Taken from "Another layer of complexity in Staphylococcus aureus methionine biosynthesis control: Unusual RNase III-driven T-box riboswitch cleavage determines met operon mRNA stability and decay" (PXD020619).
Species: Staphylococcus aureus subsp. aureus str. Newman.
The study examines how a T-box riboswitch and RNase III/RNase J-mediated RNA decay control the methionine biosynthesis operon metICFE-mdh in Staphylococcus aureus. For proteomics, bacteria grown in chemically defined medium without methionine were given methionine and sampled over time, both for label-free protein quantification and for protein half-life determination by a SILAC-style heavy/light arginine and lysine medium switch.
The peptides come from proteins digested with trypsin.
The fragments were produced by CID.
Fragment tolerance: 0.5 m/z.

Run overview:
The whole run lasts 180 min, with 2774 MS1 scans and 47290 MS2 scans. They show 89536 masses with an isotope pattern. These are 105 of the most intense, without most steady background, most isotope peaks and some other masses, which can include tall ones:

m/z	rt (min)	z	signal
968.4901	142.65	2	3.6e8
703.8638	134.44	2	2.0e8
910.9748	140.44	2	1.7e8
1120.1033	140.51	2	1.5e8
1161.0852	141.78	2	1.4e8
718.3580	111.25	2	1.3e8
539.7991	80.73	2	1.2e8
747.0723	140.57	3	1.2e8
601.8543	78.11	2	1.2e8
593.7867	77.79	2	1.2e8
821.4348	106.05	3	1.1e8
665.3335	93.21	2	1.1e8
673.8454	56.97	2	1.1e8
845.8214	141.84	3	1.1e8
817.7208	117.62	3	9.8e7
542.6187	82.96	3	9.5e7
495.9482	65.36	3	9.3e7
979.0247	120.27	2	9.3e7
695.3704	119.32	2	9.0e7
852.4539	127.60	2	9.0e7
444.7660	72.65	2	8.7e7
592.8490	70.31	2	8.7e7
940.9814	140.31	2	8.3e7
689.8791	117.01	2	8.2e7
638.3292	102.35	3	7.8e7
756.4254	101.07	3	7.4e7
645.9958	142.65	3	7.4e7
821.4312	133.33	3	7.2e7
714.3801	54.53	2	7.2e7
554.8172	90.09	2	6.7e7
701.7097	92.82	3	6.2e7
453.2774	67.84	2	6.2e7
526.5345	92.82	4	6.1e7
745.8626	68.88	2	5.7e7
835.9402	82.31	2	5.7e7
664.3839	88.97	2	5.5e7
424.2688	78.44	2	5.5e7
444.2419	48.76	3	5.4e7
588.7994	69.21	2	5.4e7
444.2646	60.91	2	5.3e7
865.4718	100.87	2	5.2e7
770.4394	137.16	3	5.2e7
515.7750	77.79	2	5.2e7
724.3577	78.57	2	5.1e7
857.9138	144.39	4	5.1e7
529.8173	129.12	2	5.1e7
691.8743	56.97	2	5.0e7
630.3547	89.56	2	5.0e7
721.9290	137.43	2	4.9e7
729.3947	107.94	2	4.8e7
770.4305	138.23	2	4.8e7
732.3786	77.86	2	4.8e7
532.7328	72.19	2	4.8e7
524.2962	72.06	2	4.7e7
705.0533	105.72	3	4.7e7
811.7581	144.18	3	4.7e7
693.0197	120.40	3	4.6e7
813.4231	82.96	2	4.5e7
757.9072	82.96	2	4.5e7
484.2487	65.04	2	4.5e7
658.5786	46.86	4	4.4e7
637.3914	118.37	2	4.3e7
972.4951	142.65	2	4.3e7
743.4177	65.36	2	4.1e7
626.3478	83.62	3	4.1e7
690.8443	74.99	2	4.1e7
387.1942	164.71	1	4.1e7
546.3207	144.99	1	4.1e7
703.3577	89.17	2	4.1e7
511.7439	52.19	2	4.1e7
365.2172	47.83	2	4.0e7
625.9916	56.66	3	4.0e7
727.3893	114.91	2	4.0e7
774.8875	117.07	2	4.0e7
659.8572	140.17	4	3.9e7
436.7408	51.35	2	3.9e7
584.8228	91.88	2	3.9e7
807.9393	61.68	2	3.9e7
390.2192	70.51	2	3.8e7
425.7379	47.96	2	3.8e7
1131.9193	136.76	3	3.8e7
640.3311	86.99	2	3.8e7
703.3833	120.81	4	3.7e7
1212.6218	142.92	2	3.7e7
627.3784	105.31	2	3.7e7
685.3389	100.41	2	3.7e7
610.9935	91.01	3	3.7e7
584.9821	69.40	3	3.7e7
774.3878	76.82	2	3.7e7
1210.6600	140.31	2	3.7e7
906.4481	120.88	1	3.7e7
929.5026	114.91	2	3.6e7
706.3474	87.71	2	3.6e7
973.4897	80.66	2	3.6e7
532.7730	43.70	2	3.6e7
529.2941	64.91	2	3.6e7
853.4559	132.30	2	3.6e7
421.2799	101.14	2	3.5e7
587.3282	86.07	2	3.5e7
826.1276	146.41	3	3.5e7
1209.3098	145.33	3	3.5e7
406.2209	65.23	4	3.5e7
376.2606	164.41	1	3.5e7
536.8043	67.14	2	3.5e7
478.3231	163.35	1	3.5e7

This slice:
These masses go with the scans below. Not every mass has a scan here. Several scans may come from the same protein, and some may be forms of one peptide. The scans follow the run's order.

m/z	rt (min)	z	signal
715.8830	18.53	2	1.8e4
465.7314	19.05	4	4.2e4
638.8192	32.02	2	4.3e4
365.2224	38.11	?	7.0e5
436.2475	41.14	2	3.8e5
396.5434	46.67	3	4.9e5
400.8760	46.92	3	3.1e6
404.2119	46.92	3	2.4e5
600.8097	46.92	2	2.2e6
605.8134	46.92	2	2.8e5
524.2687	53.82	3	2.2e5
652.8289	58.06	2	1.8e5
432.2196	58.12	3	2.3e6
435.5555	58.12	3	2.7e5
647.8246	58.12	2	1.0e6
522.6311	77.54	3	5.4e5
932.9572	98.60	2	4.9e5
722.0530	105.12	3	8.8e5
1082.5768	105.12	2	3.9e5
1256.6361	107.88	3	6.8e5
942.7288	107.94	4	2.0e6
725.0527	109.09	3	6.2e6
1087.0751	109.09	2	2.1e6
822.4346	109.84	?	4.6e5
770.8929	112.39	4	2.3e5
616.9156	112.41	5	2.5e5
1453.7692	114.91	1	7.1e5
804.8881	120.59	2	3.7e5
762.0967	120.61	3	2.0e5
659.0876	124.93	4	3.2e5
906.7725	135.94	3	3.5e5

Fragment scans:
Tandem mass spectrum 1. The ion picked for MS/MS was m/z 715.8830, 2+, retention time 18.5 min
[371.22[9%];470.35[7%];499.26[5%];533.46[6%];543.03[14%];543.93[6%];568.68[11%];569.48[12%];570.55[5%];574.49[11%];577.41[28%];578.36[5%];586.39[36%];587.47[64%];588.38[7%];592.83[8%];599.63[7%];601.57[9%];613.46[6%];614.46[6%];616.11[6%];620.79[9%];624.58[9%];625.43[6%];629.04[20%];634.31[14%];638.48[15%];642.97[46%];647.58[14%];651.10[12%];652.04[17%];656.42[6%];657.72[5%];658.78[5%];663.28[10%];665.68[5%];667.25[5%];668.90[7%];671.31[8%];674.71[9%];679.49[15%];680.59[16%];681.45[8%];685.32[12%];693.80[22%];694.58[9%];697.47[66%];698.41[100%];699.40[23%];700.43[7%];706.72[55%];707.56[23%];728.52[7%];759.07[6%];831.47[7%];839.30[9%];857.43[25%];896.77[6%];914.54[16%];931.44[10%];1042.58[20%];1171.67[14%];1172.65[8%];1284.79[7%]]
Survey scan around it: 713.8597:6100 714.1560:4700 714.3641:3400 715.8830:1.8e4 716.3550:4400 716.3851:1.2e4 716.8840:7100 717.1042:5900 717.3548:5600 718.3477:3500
Call: TLRENNEGKEIK, probability 0.99
Identified fragments:
706.72	parent-18^2+
642.97	b11^2+
586.39	b10^2+ or a5
857.43	b7
1042.58	b9
914.54	b8
1171.67	b10
574.49	y5
931.44	y8
371.22	b3
1172.65	b10 13C
1284.79	b11
728.52	b6
499.26	y4-18
665.68	y11^2+

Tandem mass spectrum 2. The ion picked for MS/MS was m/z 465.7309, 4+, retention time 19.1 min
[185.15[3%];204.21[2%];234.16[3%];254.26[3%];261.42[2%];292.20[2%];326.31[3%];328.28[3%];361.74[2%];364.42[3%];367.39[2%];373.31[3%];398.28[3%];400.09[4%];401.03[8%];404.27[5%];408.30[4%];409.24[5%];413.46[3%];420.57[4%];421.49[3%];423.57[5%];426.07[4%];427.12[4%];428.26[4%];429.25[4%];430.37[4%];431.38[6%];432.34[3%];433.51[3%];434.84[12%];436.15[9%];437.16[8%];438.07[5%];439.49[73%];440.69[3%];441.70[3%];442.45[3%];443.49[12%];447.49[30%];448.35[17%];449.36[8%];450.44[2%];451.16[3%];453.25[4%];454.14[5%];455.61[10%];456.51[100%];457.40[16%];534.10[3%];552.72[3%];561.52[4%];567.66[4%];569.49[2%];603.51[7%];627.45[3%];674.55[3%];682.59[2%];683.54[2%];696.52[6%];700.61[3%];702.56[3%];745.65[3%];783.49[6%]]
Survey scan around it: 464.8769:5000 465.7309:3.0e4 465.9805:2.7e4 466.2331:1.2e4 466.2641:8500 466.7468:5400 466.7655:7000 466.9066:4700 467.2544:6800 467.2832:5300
Call: none found

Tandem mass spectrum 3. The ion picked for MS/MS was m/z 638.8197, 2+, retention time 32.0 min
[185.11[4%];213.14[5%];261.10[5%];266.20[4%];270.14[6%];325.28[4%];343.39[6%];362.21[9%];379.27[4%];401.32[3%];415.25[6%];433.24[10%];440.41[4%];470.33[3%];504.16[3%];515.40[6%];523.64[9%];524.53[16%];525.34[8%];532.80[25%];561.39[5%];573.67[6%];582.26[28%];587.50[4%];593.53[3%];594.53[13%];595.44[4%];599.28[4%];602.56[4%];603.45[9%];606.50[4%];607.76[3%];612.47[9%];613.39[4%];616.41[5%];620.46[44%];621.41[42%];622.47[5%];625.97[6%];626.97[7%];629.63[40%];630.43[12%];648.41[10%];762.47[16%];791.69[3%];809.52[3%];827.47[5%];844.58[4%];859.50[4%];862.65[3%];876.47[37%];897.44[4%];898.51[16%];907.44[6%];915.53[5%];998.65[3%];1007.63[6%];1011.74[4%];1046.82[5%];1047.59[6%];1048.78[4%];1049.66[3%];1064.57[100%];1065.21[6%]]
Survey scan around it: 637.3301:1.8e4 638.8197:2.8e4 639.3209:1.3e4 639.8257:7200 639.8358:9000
Call: IVGMNNSQATNK, probability 0.99
Identified fragments:
1064.57	y10
629.63	parent-18^2+
876.47	y8
582.26	y11^2+
532.80	y10^2+
898.51	b9-17
762.47	y7
433.24	y4
648.41	y6
362.21	y3
612.47	b6-17
270.14	b3
515.40	b5
1047.59	y10-17
415.25	y4-18
1007.63	y9
827.47	b8-17
561.39	y5
261.10	y2
213.14	b2
915.53	b9
844.58	b8
1048.78	y10-17 13C
859.50	y8-17
897.44	b9-18
613.39	b6-17 13C
185.11	a2
998.65	b10-18
401.32	b4

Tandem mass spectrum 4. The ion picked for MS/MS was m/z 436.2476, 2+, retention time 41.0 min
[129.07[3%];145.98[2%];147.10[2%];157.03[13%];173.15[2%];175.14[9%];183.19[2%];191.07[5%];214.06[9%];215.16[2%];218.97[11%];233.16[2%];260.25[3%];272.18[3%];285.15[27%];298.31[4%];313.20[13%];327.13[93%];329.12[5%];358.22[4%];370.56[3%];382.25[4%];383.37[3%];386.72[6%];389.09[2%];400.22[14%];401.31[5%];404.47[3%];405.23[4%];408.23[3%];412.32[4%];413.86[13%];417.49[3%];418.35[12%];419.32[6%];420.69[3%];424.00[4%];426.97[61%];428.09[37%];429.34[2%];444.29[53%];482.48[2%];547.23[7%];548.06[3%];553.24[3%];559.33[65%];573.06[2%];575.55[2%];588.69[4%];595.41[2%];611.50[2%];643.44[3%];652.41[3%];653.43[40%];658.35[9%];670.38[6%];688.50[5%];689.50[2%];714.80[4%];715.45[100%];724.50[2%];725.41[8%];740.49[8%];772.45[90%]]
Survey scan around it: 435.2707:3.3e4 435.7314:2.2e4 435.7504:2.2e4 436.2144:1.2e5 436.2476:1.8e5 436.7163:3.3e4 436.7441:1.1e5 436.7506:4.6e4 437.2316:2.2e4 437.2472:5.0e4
Call: VGGVDPSIK, probability 0.99
Identified fragments:
715.45	y7
772.45	y8
559.33	y5
426.97	parent-18^2+
444.29	y4
285.15	a4
400.22	a5
313.20	b4
157.03	b2
214.06	b3
658.35	y6
725.41	b8
260.25	y2
147.10	y1

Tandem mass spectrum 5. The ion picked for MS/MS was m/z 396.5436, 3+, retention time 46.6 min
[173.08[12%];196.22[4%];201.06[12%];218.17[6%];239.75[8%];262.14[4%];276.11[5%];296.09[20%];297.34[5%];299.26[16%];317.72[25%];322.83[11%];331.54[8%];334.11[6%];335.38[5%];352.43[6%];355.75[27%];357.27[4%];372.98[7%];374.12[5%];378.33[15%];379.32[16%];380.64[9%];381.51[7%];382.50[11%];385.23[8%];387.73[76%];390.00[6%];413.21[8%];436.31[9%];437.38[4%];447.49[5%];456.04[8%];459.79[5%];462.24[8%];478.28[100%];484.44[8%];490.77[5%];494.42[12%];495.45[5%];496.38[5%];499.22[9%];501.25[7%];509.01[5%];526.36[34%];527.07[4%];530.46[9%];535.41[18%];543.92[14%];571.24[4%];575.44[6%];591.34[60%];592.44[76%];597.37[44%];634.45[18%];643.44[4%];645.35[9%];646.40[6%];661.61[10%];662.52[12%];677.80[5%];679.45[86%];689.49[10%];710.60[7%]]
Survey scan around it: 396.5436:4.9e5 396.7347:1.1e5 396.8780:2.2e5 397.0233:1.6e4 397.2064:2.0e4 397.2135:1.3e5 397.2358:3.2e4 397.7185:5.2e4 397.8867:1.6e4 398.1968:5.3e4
Call: LSTGHTLVM[Oxidation]GR, probability 0.70
Identified fragments:
478.28	y4
591.34	y5
597.37	b6
355.75	b7^2+
296.09	y5^2+ or y8^3+
379.32	y3
299.26	b6^2+
201.06	b2
494.42	y9^2+
173.08	a2
496.38	b5

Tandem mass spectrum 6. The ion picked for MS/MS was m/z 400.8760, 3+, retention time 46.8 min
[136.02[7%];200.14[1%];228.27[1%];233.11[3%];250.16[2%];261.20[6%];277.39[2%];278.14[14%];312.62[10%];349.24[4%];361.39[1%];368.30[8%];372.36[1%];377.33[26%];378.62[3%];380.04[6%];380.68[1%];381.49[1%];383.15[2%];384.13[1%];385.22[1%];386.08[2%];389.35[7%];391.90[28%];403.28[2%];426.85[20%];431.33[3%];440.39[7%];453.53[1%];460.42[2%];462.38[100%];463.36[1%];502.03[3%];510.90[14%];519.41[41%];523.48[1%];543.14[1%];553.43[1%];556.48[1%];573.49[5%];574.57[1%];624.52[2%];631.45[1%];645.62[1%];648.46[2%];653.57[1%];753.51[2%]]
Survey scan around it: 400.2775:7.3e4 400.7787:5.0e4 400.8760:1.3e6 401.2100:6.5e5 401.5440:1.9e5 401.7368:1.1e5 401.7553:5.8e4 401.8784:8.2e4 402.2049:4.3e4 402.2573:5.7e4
Call: YNAVEAIQHR, probability 0.99
Identified fragments:
462.38	y8^2+
519.41	y9^2+
377.33	y6^2+
426.85	y7^2+
278.14	b2
312.62	y5^2+
368.30	y6-18^2+
440.39	y3
261.20	b2-17
349.24	b3
431.33	b4-17
624.52	y5
648.46	b6

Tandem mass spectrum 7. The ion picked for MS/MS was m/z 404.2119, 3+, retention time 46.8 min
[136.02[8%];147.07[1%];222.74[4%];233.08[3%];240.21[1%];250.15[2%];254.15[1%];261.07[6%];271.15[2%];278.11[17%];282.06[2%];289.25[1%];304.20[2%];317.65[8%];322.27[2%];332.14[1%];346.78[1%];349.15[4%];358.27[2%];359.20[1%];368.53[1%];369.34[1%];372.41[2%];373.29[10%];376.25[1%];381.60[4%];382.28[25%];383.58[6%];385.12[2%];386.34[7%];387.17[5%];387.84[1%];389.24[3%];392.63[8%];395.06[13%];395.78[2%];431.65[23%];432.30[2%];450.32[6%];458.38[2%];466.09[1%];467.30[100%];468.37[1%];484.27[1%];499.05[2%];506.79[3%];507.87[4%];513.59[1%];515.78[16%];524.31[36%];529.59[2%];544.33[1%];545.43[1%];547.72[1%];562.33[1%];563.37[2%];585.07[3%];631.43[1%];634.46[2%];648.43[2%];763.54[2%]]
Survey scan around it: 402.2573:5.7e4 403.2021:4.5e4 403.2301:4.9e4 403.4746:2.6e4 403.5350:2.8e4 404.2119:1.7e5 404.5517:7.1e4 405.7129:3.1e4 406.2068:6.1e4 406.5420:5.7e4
Relative to scan 6, the neutral mass is about 10.01 Da heavier. The peaks in common include scan 6's b2, b3 and b6. Shifted by that mass, divided by the ion's charge: scan 6's y3 to 450.32, y5^2+ to 317.65, y6^2+ to 382.28, y7^2+ to 431.65, y8^2+ to 467.30.
Call: YNAVEAIQHR[Label:13C(6)15N(4)], probability 0.99
Identified fragments:
467.30	y8^2+
524.31	y9^2+
382.28	y6^2+
431.65	y7^2+
278.11	b2
515.78	y9-17^2+ or y9-18^2+
373.29	y6-18^2+
317.65	y5^2+
261.07	b2-17
450.32	y3
349.15	b3
563.37	y4
322.27	y2
648.43	b6

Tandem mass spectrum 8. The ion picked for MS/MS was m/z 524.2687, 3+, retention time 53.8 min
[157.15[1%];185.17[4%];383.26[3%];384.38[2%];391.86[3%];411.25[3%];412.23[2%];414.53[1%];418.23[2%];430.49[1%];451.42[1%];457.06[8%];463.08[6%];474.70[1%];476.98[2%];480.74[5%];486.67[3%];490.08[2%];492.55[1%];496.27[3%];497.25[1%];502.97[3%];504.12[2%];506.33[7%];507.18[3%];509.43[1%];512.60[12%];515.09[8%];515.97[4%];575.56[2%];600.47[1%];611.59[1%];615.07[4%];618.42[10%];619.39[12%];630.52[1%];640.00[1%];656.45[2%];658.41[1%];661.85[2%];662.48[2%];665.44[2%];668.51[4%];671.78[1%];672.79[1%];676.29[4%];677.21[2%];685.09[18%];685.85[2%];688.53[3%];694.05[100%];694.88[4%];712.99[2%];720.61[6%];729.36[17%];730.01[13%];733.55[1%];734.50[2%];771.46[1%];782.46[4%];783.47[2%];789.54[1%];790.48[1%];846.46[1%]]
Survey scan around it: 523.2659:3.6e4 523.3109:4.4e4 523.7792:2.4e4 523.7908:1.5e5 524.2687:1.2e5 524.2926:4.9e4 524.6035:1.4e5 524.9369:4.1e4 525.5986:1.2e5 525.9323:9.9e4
Call: LAGTM[Oxidation]EGLNGDVIHK, probability 0.99
Identified fragments:
694.05	y13^2+
685.09	y13-18^2+
729.36	y14^2+
619.39	b6
676.29	b7
615.07	y11^2+
185.17	b2
782.46	y7
668.51	y6
391.86	y7^2+
496.27	y4
665.44	y12^2+
677.21	b7 13C
783.47	y7 13C
497.25	y4 13C

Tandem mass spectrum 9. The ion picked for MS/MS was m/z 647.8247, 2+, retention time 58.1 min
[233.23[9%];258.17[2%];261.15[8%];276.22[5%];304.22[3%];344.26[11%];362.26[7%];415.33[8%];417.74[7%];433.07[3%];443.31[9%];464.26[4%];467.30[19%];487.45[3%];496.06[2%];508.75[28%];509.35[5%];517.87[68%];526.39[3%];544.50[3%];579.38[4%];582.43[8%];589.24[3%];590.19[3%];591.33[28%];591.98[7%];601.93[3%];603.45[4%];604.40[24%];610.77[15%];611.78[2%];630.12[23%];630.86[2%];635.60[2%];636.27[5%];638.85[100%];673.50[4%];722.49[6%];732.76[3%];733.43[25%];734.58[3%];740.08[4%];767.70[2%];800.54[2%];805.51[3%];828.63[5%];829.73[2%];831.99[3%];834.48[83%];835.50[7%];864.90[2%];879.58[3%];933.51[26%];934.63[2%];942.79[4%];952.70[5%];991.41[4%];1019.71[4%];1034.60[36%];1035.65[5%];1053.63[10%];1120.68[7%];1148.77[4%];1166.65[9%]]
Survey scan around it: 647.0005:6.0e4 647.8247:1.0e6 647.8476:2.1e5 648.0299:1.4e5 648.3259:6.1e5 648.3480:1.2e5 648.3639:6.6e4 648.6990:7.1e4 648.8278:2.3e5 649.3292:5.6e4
Call: LFTVTEHYER, probability 0.99
Identified fragments:
638.85	parent-18^2+
834.48	y6
517.87	y8^2+
1034.60	y8
591.33	y9^2+
508.75	y8-18^2+
933.51	y7
733.43	y5
604.40	y4
467.30	y3
344.26	b3-18
443.31	b4-18
233.23	a2
1120.68	b9
362.26	b3
835.50	y6 13C
417.74	y6^2+
1035.65	y8 13C
828.63	b7
673.50	b6-18
734.58	y5 13C
304.22	y2
544.50	b5-18
800.54	a7
829.73	b7 13C
934.63	y7 13C

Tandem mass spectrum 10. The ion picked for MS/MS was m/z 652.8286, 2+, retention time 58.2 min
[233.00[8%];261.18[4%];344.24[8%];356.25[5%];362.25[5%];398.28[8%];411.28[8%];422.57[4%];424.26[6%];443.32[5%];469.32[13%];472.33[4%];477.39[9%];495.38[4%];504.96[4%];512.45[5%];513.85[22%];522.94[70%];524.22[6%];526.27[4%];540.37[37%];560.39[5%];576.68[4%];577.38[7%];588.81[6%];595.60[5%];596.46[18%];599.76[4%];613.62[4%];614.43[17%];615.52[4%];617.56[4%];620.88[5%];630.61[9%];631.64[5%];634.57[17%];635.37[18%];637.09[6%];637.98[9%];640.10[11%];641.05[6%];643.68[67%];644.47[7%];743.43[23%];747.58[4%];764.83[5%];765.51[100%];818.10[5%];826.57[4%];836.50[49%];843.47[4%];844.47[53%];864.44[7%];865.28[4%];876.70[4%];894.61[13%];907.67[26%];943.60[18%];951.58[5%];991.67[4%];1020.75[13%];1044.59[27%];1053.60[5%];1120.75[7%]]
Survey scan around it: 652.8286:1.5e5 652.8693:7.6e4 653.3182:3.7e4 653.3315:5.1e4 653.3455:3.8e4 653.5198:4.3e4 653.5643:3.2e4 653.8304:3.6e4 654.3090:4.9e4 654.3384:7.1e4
Relative to scan 9, the neutral mass is about 10.01 Da heavier. Shared peaks include scan 9's b3 and b9. Shifted by that mass: scan 9's y3 to 477.39, y4 to 614.43, y5 to 743.43, y6 to 844.47, y7 to 943.60.
Call: LFTVTEHYER[Label:13C(6)15N(4)], probability 0.99
Identified fragments:
522.94	y8^2+
643.68	parent-18^2+
844.47	y6
1044.59	y8
743.43	y5
513.85	y8-18^2+
596.46	y9^2+ or y4-18
943.60	y7
614.43	y4
477.39	y3
344.24	b3-18
1120.75	b9
443.32	b4-18
362.25	b3
261.18	b2
472.33	y7^2+
615.52	y4 13C
991.67	b8

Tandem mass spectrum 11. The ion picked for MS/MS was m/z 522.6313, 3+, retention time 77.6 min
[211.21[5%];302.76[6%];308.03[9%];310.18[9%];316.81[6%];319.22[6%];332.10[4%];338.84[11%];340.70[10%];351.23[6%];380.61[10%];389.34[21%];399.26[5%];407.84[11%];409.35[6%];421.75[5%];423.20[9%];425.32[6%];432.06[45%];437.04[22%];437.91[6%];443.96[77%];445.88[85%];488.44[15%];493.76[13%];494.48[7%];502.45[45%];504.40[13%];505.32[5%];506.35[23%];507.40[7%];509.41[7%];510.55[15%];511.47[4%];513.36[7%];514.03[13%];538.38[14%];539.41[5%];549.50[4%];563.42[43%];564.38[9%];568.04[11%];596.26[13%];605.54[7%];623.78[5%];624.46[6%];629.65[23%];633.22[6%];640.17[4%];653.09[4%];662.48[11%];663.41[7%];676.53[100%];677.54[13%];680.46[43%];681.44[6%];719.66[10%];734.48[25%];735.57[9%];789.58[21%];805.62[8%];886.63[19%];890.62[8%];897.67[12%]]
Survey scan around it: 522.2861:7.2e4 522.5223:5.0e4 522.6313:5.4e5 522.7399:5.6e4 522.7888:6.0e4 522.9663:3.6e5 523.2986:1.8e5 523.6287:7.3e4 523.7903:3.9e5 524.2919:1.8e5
Call: KKYEMPIIMLTAK, probability 0.99
Identified fragments:
676.53	y6
445.88	b7^2+
443.96	y8^2+
502.45	b8^2+
680.46	b5
563.42	y5
437.04	b7-18^2+
389.34	b6^2+
789.58	y7
886.63	y8
677.54	y6 13C
568.04	b9^2+
662.48	b5-18
338.84	y6^2+
719.66	y12^2+
340.70	b5^2+
564.38	y5 13C
890.62	b7
509.41	y9^2+
624.46	b10^2+
319.22	y3
681.44	b5 13C
549.50	b4

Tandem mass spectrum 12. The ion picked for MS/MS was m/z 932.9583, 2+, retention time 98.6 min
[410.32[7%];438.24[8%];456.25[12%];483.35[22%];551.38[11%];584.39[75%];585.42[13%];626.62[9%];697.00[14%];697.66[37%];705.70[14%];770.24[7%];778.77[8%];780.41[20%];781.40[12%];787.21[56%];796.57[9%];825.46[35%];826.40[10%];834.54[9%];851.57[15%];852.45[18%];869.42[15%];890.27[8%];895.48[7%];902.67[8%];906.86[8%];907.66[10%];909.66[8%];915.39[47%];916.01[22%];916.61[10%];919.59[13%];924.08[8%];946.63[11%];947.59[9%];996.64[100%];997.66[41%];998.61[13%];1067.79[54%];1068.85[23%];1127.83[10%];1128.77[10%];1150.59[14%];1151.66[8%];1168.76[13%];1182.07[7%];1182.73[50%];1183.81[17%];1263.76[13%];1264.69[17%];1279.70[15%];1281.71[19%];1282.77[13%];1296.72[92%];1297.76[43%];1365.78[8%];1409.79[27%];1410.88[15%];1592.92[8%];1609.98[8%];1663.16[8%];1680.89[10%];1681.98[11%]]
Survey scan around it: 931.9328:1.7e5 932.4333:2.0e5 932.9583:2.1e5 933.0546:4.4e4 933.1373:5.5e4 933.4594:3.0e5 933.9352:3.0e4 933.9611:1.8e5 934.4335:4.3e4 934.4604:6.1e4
Call: EYYINDAGNQITNLAR[Label:13C(6)15N(4)], probability 0.99
Identified fragments:
996.64	y9
1296.72	y12
584.39	y5
787.21	y14^2+
1067.79	y10
1182.73	y11
1297.76	y12 13C
997.66	y9 13C
697.66	y6
825.46	y7
1409.79	y13
1068.85	y10 13C
483.35	y4
780.41	b6-18
1281.71	b11
852.45	b7-17
1183.81	y11 13C
1264.69	b11-17
869.42	b7
1279.70	y12-17
851.57	b7-18
1410.88	y13 13C
1150.59	b10-18
705.70	y13^2+
585.42	y5 13C
1282.77	b11 13C
456.25	b3
551.38	b4-18
1681.98	b15 13C
826.40	y7 13C
1680.89	b15
438.24	b3-18
1151.66	b10-18 13C
924.08	parent-18^2+
1592.92	b14-17
1609.98	b14
1365.78	b12-17

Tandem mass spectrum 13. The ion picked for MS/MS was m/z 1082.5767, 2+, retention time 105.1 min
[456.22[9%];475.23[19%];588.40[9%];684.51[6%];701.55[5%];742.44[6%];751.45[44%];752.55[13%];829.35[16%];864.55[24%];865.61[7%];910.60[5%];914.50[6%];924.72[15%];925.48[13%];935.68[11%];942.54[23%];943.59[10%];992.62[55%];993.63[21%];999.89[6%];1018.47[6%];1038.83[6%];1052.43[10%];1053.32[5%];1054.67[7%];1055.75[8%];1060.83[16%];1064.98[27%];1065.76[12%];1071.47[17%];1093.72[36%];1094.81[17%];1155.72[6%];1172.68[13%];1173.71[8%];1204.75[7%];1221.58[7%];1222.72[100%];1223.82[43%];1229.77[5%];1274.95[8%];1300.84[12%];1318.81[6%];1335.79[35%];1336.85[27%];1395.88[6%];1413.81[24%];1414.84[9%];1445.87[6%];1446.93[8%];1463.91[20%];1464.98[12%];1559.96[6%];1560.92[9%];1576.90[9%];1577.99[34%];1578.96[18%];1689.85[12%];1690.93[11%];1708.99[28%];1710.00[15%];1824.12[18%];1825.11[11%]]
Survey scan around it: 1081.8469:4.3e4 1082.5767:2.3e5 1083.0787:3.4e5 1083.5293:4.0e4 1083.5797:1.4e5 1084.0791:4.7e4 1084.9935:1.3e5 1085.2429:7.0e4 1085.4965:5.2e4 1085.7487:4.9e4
Call: KLVDMNQIETGAIYIQATR, probability 0.99
Identified fragments:
1222.72	y11
992.62	y9
751.45	y6
1223.82	y11 13C
1093.72	y10
1335.79	y12
1577.99	y14
1708.99	y15
1336.85	y12 13C
1413.81	b13
864.55	y7
942.54	b8
993.63	y9 13C
1463.91	y13
475.23	y4
1824.12	y16
1578.96	y14 13C
1071.47	b9
1094.81	y10 13C
829.35	b7
1710.00	y15 13C
924.72	b8-18
752.55	y6 13C
1172.68	b10
1300.84	b12
1689.85	b15
1464.98	y13 13C
1690.93	b15 13C
1825.11	y16 13C
935.68	y8
943.59	b8 13C
456.22	b4
1414.84	b13 13C
588.40	y5
1560.92	y14-17
1576.90	b14
1173.71	b10 13C
1446.93	y13-17
1204.75	y11-18
865.61	y7 13C
1054.67	b9-17
1318.81	y12-17
1018.47	y18^2+
1445.87	y13-18
684.51	b6-17
1395.88	b13-18
1155.72	b10-17
914.50	a8
701.55	b6
1229.77	b11

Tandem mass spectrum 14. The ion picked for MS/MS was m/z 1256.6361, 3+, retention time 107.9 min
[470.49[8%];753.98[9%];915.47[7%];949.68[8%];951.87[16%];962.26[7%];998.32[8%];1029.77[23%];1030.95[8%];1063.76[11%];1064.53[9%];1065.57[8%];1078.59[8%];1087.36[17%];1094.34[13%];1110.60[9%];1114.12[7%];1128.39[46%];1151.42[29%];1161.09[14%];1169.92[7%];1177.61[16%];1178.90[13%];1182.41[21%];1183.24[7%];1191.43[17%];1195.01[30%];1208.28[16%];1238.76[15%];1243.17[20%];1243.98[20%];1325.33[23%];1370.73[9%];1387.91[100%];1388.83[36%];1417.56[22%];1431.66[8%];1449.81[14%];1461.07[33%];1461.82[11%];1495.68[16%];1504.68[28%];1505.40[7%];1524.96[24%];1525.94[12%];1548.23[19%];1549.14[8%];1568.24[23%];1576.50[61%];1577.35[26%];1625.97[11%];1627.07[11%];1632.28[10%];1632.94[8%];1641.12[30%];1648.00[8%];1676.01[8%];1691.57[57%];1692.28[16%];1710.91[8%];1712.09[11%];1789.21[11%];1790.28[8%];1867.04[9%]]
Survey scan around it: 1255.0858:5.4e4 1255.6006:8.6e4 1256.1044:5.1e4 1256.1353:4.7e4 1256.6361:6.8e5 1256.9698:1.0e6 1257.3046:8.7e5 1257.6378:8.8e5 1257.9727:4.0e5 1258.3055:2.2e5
Call: GETVTEGSSSNAYAIKDGVIYTHPINNYILNGITR, probability 0.99
Identified fragments:
1387.91	y12
1576.50	y29^2+
1691.57	y31^2+
1128.39	y31^3+
1388.83	y12 13C
1461.07	y26^2+
1195.01	y33^3+
1641.12	y30^2+
1151.42	y20^2+
1504.68	y27^2+
1524.96	y13
1029.77	y18^2+
1417.56	y25^2+
1243.17	y22^2+
1548.23	b29^2+ or y28^2+
1191.43	b23^2+
1087.36	y19^2+
1177.61	y10
1161.09	y32^3+
1094.34	y30^3+
1525.94	y13 13C
1625.97	y14
1712.09	b17 13C
1063.76	y9 or b21-17^2+
1627.07	y14 13C
1867.04	b19
1370.73	y12-17
1710.91	b17
949.68	y8

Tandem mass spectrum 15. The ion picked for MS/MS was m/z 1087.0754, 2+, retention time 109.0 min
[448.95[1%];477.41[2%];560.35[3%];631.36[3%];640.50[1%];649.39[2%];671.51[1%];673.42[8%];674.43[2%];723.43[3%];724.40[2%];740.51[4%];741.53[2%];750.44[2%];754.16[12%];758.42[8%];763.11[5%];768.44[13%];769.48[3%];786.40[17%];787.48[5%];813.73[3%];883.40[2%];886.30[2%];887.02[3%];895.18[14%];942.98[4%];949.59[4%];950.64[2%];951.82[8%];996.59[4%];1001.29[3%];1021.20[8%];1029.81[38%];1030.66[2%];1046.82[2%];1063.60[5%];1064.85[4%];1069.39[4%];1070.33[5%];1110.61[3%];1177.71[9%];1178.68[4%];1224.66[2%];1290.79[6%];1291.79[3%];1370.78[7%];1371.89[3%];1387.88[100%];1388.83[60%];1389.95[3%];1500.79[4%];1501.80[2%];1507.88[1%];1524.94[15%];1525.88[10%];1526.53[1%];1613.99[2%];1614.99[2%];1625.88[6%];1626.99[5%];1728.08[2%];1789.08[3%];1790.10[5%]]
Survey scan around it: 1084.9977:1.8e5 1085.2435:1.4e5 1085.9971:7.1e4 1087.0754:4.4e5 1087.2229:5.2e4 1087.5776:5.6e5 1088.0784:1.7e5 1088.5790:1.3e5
Relative to scan 14, this peptide measures about 1594.75 Da lighter. Shared peaks include that scan's y8, y10, y12, y13, y14 and y18^2+.
Call: DGVIYTHPINNYILNGITR, probability 0.99
Identified fragments:
1387.88	y12
1388.83	y12 13C
1029.81	y18^2+
786.40	b7
1524.94	y13
895.18	y15^2+
768.44	b7-18
754.16	y13-18^2+
1525.88	y13 13C
1177.71	y10
758.42	a7
673.42	y6
1290.79	y11
1625.88	y14
763.11	y13^2+
1626.99	y14 13C
787.48	b7 13C
1063.60	y9
1790.10	y15 13C
949.59	y8
1500.79	b13
996.59	b9
1178.68	y10 13C
1789.08	y15
631.36	b6-18
813.73	y14^2+
1291.79	y11 13C
560.35	y5
1110.61	b10
1001.29	y17^2+
950.64	y8 13C
1224.66	b11
649.39	b6
1501.80	b13 13C
674.43	y6 13C

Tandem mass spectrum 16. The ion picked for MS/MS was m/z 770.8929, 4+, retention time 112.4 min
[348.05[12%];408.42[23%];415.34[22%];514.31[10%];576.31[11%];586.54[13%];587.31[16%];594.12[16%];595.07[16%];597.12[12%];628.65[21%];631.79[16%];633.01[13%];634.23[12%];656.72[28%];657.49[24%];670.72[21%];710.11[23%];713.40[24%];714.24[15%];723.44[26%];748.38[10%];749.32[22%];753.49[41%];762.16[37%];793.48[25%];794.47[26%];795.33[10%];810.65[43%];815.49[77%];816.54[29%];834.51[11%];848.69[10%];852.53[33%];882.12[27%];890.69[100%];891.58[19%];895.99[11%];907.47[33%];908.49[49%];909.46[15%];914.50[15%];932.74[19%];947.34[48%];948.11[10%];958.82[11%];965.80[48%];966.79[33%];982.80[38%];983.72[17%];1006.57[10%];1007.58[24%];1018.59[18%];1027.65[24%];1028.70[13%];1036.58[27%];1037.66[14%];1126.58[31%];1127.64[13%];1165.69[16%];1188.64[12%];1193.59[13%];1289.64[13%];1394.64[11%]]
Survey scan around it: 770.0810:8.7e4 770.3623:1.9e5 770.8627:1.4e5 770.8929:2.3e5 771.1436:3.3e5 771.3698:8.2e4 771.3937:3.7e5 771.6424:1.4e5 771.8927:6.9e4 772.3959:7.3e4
Call: SPTDMNKPFVAIC[Carbamidomethyl]NSYIDIVPGHVHLR, probability 0.99
Identified fragments:
890.69	y15^2+
815.49	y7
947.34	y16^2+
810.65	y14^2+
753.49	y13^2+
982.80	y17^2+
816.54	y7 13C
1027.65	y9 or b18^2+
710.11	y12^2+
628.65	y11^2+
932.74	y24^3+
1018.59	b9 or b18-18^2+
595.07	b11^2+
631.79	y16^3+
914.50	y8
1188.64	b11
514.31	y9^2+ or b5-18

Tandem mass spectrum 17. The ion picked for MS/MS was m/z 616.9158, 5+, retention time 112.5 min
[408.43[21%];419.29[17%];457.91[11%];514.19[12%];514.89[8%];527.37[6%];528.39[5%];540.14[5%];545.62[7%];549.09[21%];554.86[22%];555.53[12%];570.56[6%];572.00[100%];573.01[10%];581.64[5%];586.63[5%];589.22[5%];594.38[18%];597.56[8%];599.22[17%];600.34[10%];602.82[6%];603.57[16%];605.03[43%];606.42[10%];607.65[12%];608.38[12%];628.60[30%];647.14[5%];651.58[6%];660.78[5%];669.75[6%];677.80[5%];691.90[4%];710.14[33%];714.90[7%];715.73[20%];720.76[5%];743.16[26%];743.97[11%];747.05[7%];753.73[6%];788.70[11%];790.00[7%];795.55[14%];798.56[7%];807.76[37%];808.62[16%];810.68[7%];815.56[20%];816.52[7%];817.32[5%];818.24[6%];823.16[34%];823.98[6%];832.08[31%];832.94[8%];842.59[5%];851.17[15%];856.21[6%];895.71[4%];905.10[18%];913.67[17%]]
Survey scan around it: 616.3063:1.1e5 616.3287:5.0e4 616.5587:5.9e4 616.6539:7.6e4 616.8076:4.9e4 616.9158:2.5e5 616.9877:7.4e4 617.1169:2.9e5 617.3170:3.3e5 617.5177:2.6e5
The same neutral mass as scan 16, at another charge and at about the same time. The peaks in common include scan 16's y7, y11^2+, y12^2+ and y14^2+.
Call: SPTDMNKPFVAIC[Carbamidomethyl]NSYIDIVPGHVHLR, probability 0.90
Identified fragments:
572.00	y10^2+
823.16	b15-18^2+
710.14	y12^2+
832.08	b15^2+
628.60	y11^2+
815.56	y7
913.67	b16^2+
514.19	b5-18 or y9^2+
457.91	y8^2+
788.70	b14^2+
810.68	y14^2+
816.52	y7 13C

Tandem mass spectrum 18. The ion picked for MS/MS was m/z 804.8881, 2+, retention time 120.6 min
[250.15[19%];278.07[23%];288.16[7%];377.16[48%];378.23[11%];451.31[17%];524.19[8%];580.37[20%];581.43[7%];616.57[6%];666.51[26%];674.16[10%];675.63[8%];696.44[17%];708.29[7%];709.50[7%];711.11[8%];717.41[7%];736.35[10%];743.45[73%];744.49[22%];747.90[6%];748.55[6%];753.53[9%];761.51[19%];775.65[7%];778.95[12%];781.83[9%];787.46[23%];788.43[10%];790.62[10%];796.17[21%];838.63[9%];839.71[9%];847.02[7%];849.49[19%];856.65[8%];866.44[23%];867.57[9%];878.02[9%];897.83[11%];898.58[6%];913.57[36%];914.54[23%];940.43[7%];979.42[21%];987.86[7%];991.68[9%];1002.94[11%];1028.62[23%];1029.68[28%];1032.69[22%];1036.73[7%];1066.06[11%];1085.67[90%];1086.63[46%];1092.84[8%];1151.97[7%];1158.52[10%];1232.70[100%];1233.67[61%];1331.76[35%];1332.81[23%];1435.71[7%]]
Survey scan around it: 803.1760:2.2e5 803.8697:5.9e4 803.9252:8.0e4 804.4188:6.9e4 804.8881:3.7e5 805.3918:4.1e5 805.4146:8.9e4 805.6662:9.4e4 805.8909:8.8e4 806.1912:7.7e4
Call: [Carbamidomethyl]-GYVFGDGIYEYIR, probability 0.85
Identified fragments:
1232.70	y10
1085.67	y9
743.45	y5
1233.67	y10 13C
377.16	b3
1086.63	y9 13C
913.57	y7
1331.76	y11
1029.68	b9
666.51	y11^2+
914.54	y7 13C
1028.62	y8
278.07	b2
866.44	b8
1332.81	y11 13C
744.49	y5 13C
796.17	parent-18^2+
580.37	y4
250.15	a2
451.31	y3
696.44	b6
378.23	b3 13C
1158.52	b10
753.53	b7
867.57	b8 13C
524.19	b4
856.65	y6
288.16	y2
747.90	y12^2+

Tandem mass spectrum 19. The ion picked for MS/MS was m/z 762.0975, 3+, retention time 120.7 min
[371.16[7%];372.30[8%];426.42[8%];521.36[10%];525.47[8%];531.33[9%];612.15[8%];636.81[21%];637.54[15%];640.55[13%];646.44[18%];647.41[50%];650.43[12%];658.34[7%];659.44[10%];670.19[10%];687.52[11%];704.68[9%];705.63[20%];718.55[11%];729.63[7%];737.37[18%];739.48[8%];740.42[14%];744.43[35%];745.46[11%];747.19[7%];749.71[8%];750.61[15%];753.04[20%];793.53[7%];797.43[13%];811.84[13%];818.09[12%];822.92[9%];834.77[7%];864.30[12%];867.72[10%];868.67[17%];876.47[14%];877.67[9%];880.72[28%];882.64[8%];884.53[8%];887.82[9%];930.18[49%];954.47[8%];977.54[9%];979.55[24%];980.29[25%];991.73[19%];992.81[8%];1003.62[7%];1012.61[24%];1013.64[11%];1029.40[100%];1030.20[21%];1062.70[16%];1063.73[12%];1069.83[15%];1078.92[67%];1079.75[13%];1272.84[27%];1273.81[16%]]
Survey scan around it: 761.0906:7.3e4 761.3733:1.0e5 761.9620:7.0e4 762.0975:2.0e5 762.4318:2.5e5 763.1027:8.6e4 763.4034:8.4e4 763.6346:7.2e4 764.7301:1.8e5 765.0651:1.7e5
Call: KVVVVDDEKPIADILEFNLK, probability 0.99
Identified fragments:
1029.40	y18^2+
1078.92	y19^2+
647.41	b12^2+
930.18	y16^2+
880.72	y15^2+
1272.84	y11
979.55	y17^2+
1012.61	b9
991.73	y8
1273.81	y11 13C
1062.70	y9
1069.83	b19^2+ or y19-18^2+
876.47	y7
640.55	b6
818.09	b15^2+
1063.73	y9 13C
650.43	y5
1013.64	b9 13C
521.36	y4
822.92	y14^2+
884.53	b8
882.64	b16^2+
992.81	y8 13C
525.47	b5
612.15	b11^2+
426.42	b4

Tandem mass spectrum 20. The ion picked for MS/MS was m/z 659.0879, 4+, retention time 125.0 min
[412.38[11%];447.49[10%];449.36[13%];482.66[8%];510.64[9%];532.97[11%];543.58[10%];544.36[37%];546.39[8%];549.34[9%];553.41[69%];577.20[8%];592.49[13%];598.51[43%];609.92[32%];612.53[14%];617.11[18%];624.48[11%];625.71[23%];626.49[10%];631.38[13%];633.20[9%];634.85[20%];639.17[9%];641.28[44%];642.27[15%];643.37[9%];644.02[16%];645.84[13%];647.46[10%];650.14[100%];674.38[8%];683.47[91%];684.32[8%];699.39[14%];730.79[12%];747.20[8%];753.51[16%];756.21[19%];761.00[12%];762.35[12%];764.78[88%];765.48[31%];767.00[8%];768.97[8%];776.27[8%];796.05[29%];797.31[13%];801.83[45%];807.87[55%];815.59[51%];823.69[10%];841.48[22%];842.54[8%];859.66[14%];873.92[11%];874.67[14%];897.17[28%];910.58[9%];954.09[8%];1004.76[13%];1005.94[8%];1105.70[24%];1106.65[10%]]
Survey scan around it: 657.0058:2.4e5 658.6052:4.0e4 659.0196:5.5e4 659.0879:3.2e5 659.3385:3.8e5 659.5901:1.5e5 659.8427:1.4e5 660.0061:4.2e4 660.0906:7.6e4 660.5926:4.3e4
Call: VLIKNDGTYTYFLPDIAYHFDK, probability 0.90
Identified fragments:
683.47	b6 or y11^2+
764.78	y12^2+ or b13^2+
553.41	b10^2+ or y9^2+
807.87	y20^3+
815.59	y13^2+
598.51	y14^3+
544.36	y13^3+
609.92	y10^2+
897.17	y14^2+
1105.70	y9 or b10
841.48	b8
634.85	b11^2+
1004.76	b9
447.49	y7^2+
546.39	y4
842.54	b8 13C
1005.94	b9 13C

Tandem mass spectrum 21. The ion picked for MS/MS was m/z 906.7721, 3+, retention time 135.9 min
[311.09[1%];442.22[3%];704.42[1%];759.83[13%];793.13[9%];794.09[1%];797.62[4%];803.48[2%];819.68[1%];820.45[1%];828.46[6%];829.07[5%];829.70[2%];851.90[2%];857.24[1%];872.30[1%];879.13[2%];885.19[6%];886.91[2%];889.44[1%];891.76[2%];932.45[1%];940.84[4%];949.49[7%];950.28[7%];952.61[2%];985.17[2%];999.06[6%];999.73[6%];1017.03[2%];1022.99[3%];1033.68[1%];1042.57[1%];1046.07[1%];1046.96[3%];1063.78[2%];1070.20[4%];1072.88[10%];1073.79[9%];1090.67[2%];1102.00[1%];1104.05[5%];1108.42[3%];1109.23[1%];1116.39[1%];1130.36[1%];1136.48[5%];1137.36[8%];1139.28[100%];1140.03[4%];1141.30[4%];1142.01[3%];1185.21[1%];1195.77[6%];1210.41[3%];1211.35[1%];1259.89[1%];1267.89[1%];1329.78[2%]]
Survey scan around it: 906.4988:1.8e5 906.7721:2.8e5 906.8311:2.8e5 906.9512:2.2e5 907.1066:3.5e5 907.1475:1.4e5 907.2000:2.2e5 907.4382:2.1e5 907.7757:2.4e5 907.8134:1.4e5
Call: EAGAIPFEFNTIGVDDGIAMGHIGMR, probability 0.90
Identified fragments:
1139.28	y21^2+
759.83	y21^3+
1195.77	y22^2+
442.22	b5

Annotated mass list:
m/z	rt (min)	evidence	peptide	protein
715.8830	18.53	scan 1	TLRENNEGKEIK	ilvD
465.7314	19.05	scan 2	unknown	-
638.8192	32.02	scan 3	IVGMNNSQATNK	capI
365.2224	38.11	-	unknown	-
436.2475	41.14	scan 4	VGGVDPSIK	ilvD
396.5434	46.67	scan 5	LSTGHTLVM[Oxidation]GR (uncertain)	folA, if the peptide is right
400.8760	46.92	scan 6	YNAVEAIQHR	dat
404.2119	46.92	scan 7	YNAVEAIQHR[Label:13C(6)15N(4)]	dat
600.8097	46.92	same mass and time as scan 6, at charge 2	YNAVEAIQHR	dat
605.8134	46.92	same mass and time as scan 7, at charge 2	YNAVEAIQHR[Label:13C(6)15N(4)]	dat
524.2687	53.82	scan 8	LAGTM[Oxidation]EGLNGDVIHK	luxS
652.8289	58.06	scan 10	LFTVTEHYER[Label:13C(6)15N(4)]	dat
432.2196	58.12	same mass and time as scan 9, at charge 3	LFTVTEHYER	dat
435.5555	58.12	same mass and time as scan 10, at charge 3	LFTVTEHYER[Label:13C(6)15N(4)]	dat
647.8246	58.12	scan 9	LFTVTEHYER	dat
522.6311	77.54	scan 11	KKYEMPIIMLTAK	walR
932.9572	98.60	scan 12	EYYINDAGNQITNLAR[Label:13C(6)15N(4)]	argS
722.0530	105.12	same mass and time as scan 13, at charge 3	KLVDMNQIETGAIYIQATR	dat
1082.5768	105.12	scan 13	KLVDMNQIETGAIYIQATR	dat
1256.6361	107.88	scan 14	GETVTEGSSSNAYAIKDGVIYTHPINNYILNGITR	dat
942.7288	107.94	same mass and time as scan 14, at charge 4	GETVTEGSSSNAYAIKDGVIYTHPINNYILNGITR	dat
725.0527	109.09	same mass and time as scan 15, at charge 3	DGVIYTHPINNYILNGITR	dat
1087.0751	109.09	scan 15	DGVIYTHPINNYILNGITR	dat
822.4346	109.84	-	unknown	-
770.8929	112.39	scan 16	SPTDMNKPFVAIC[Carbamidomethyl]NSYIDIVPGHVHLR	ilvD
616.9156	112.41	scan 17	SPTDMNKPFVAIC[Carbamidomethyl]NSYIDIVPGHVHLR	ilvD
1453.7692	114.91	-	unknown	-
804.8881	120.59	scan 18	[Carbamidomethyl]-GYVFGDGIYEYIR	dat
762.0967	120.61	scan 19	KVVVVDDEKPIADILEFNLK	walR
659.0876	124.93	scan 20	VLIKNDGTYTYFLPDIAYHFDK	argS
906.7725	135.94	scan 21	EAGAIPFEFNTIGVDDGIAMGHIGMR	ilvD

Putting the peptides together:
- Scans 1, 4, 16, 17 and 21: 4 peptides of Dihydroxy-acid dehydratase (ilvD, A6QIQ0). These scans cover residues 27-53, 65-90, 348-359 and 393-401 of its 562 residues.
- Scans 6, 7, 9, 10, 13, 14, 15 and 18: 6 peptides of D-alanine aminotransferase (dat, P63511). These scans cover residues 24-36, 42-51, 76-94 and 163-207 of its 282 residues.
- Scans 11 and 19: 2 peptides of Transcriptional regulatory protein WalR (walR, A6QD57). These scans cover residues 4-23 and 70-82 of its 233 residues.
- Scans 12 and 20: 2 peptides of Arginine--tRNA ligase (argS, A6QER9). These scans cover residues 164-179 and 304-325 of its 553 residues.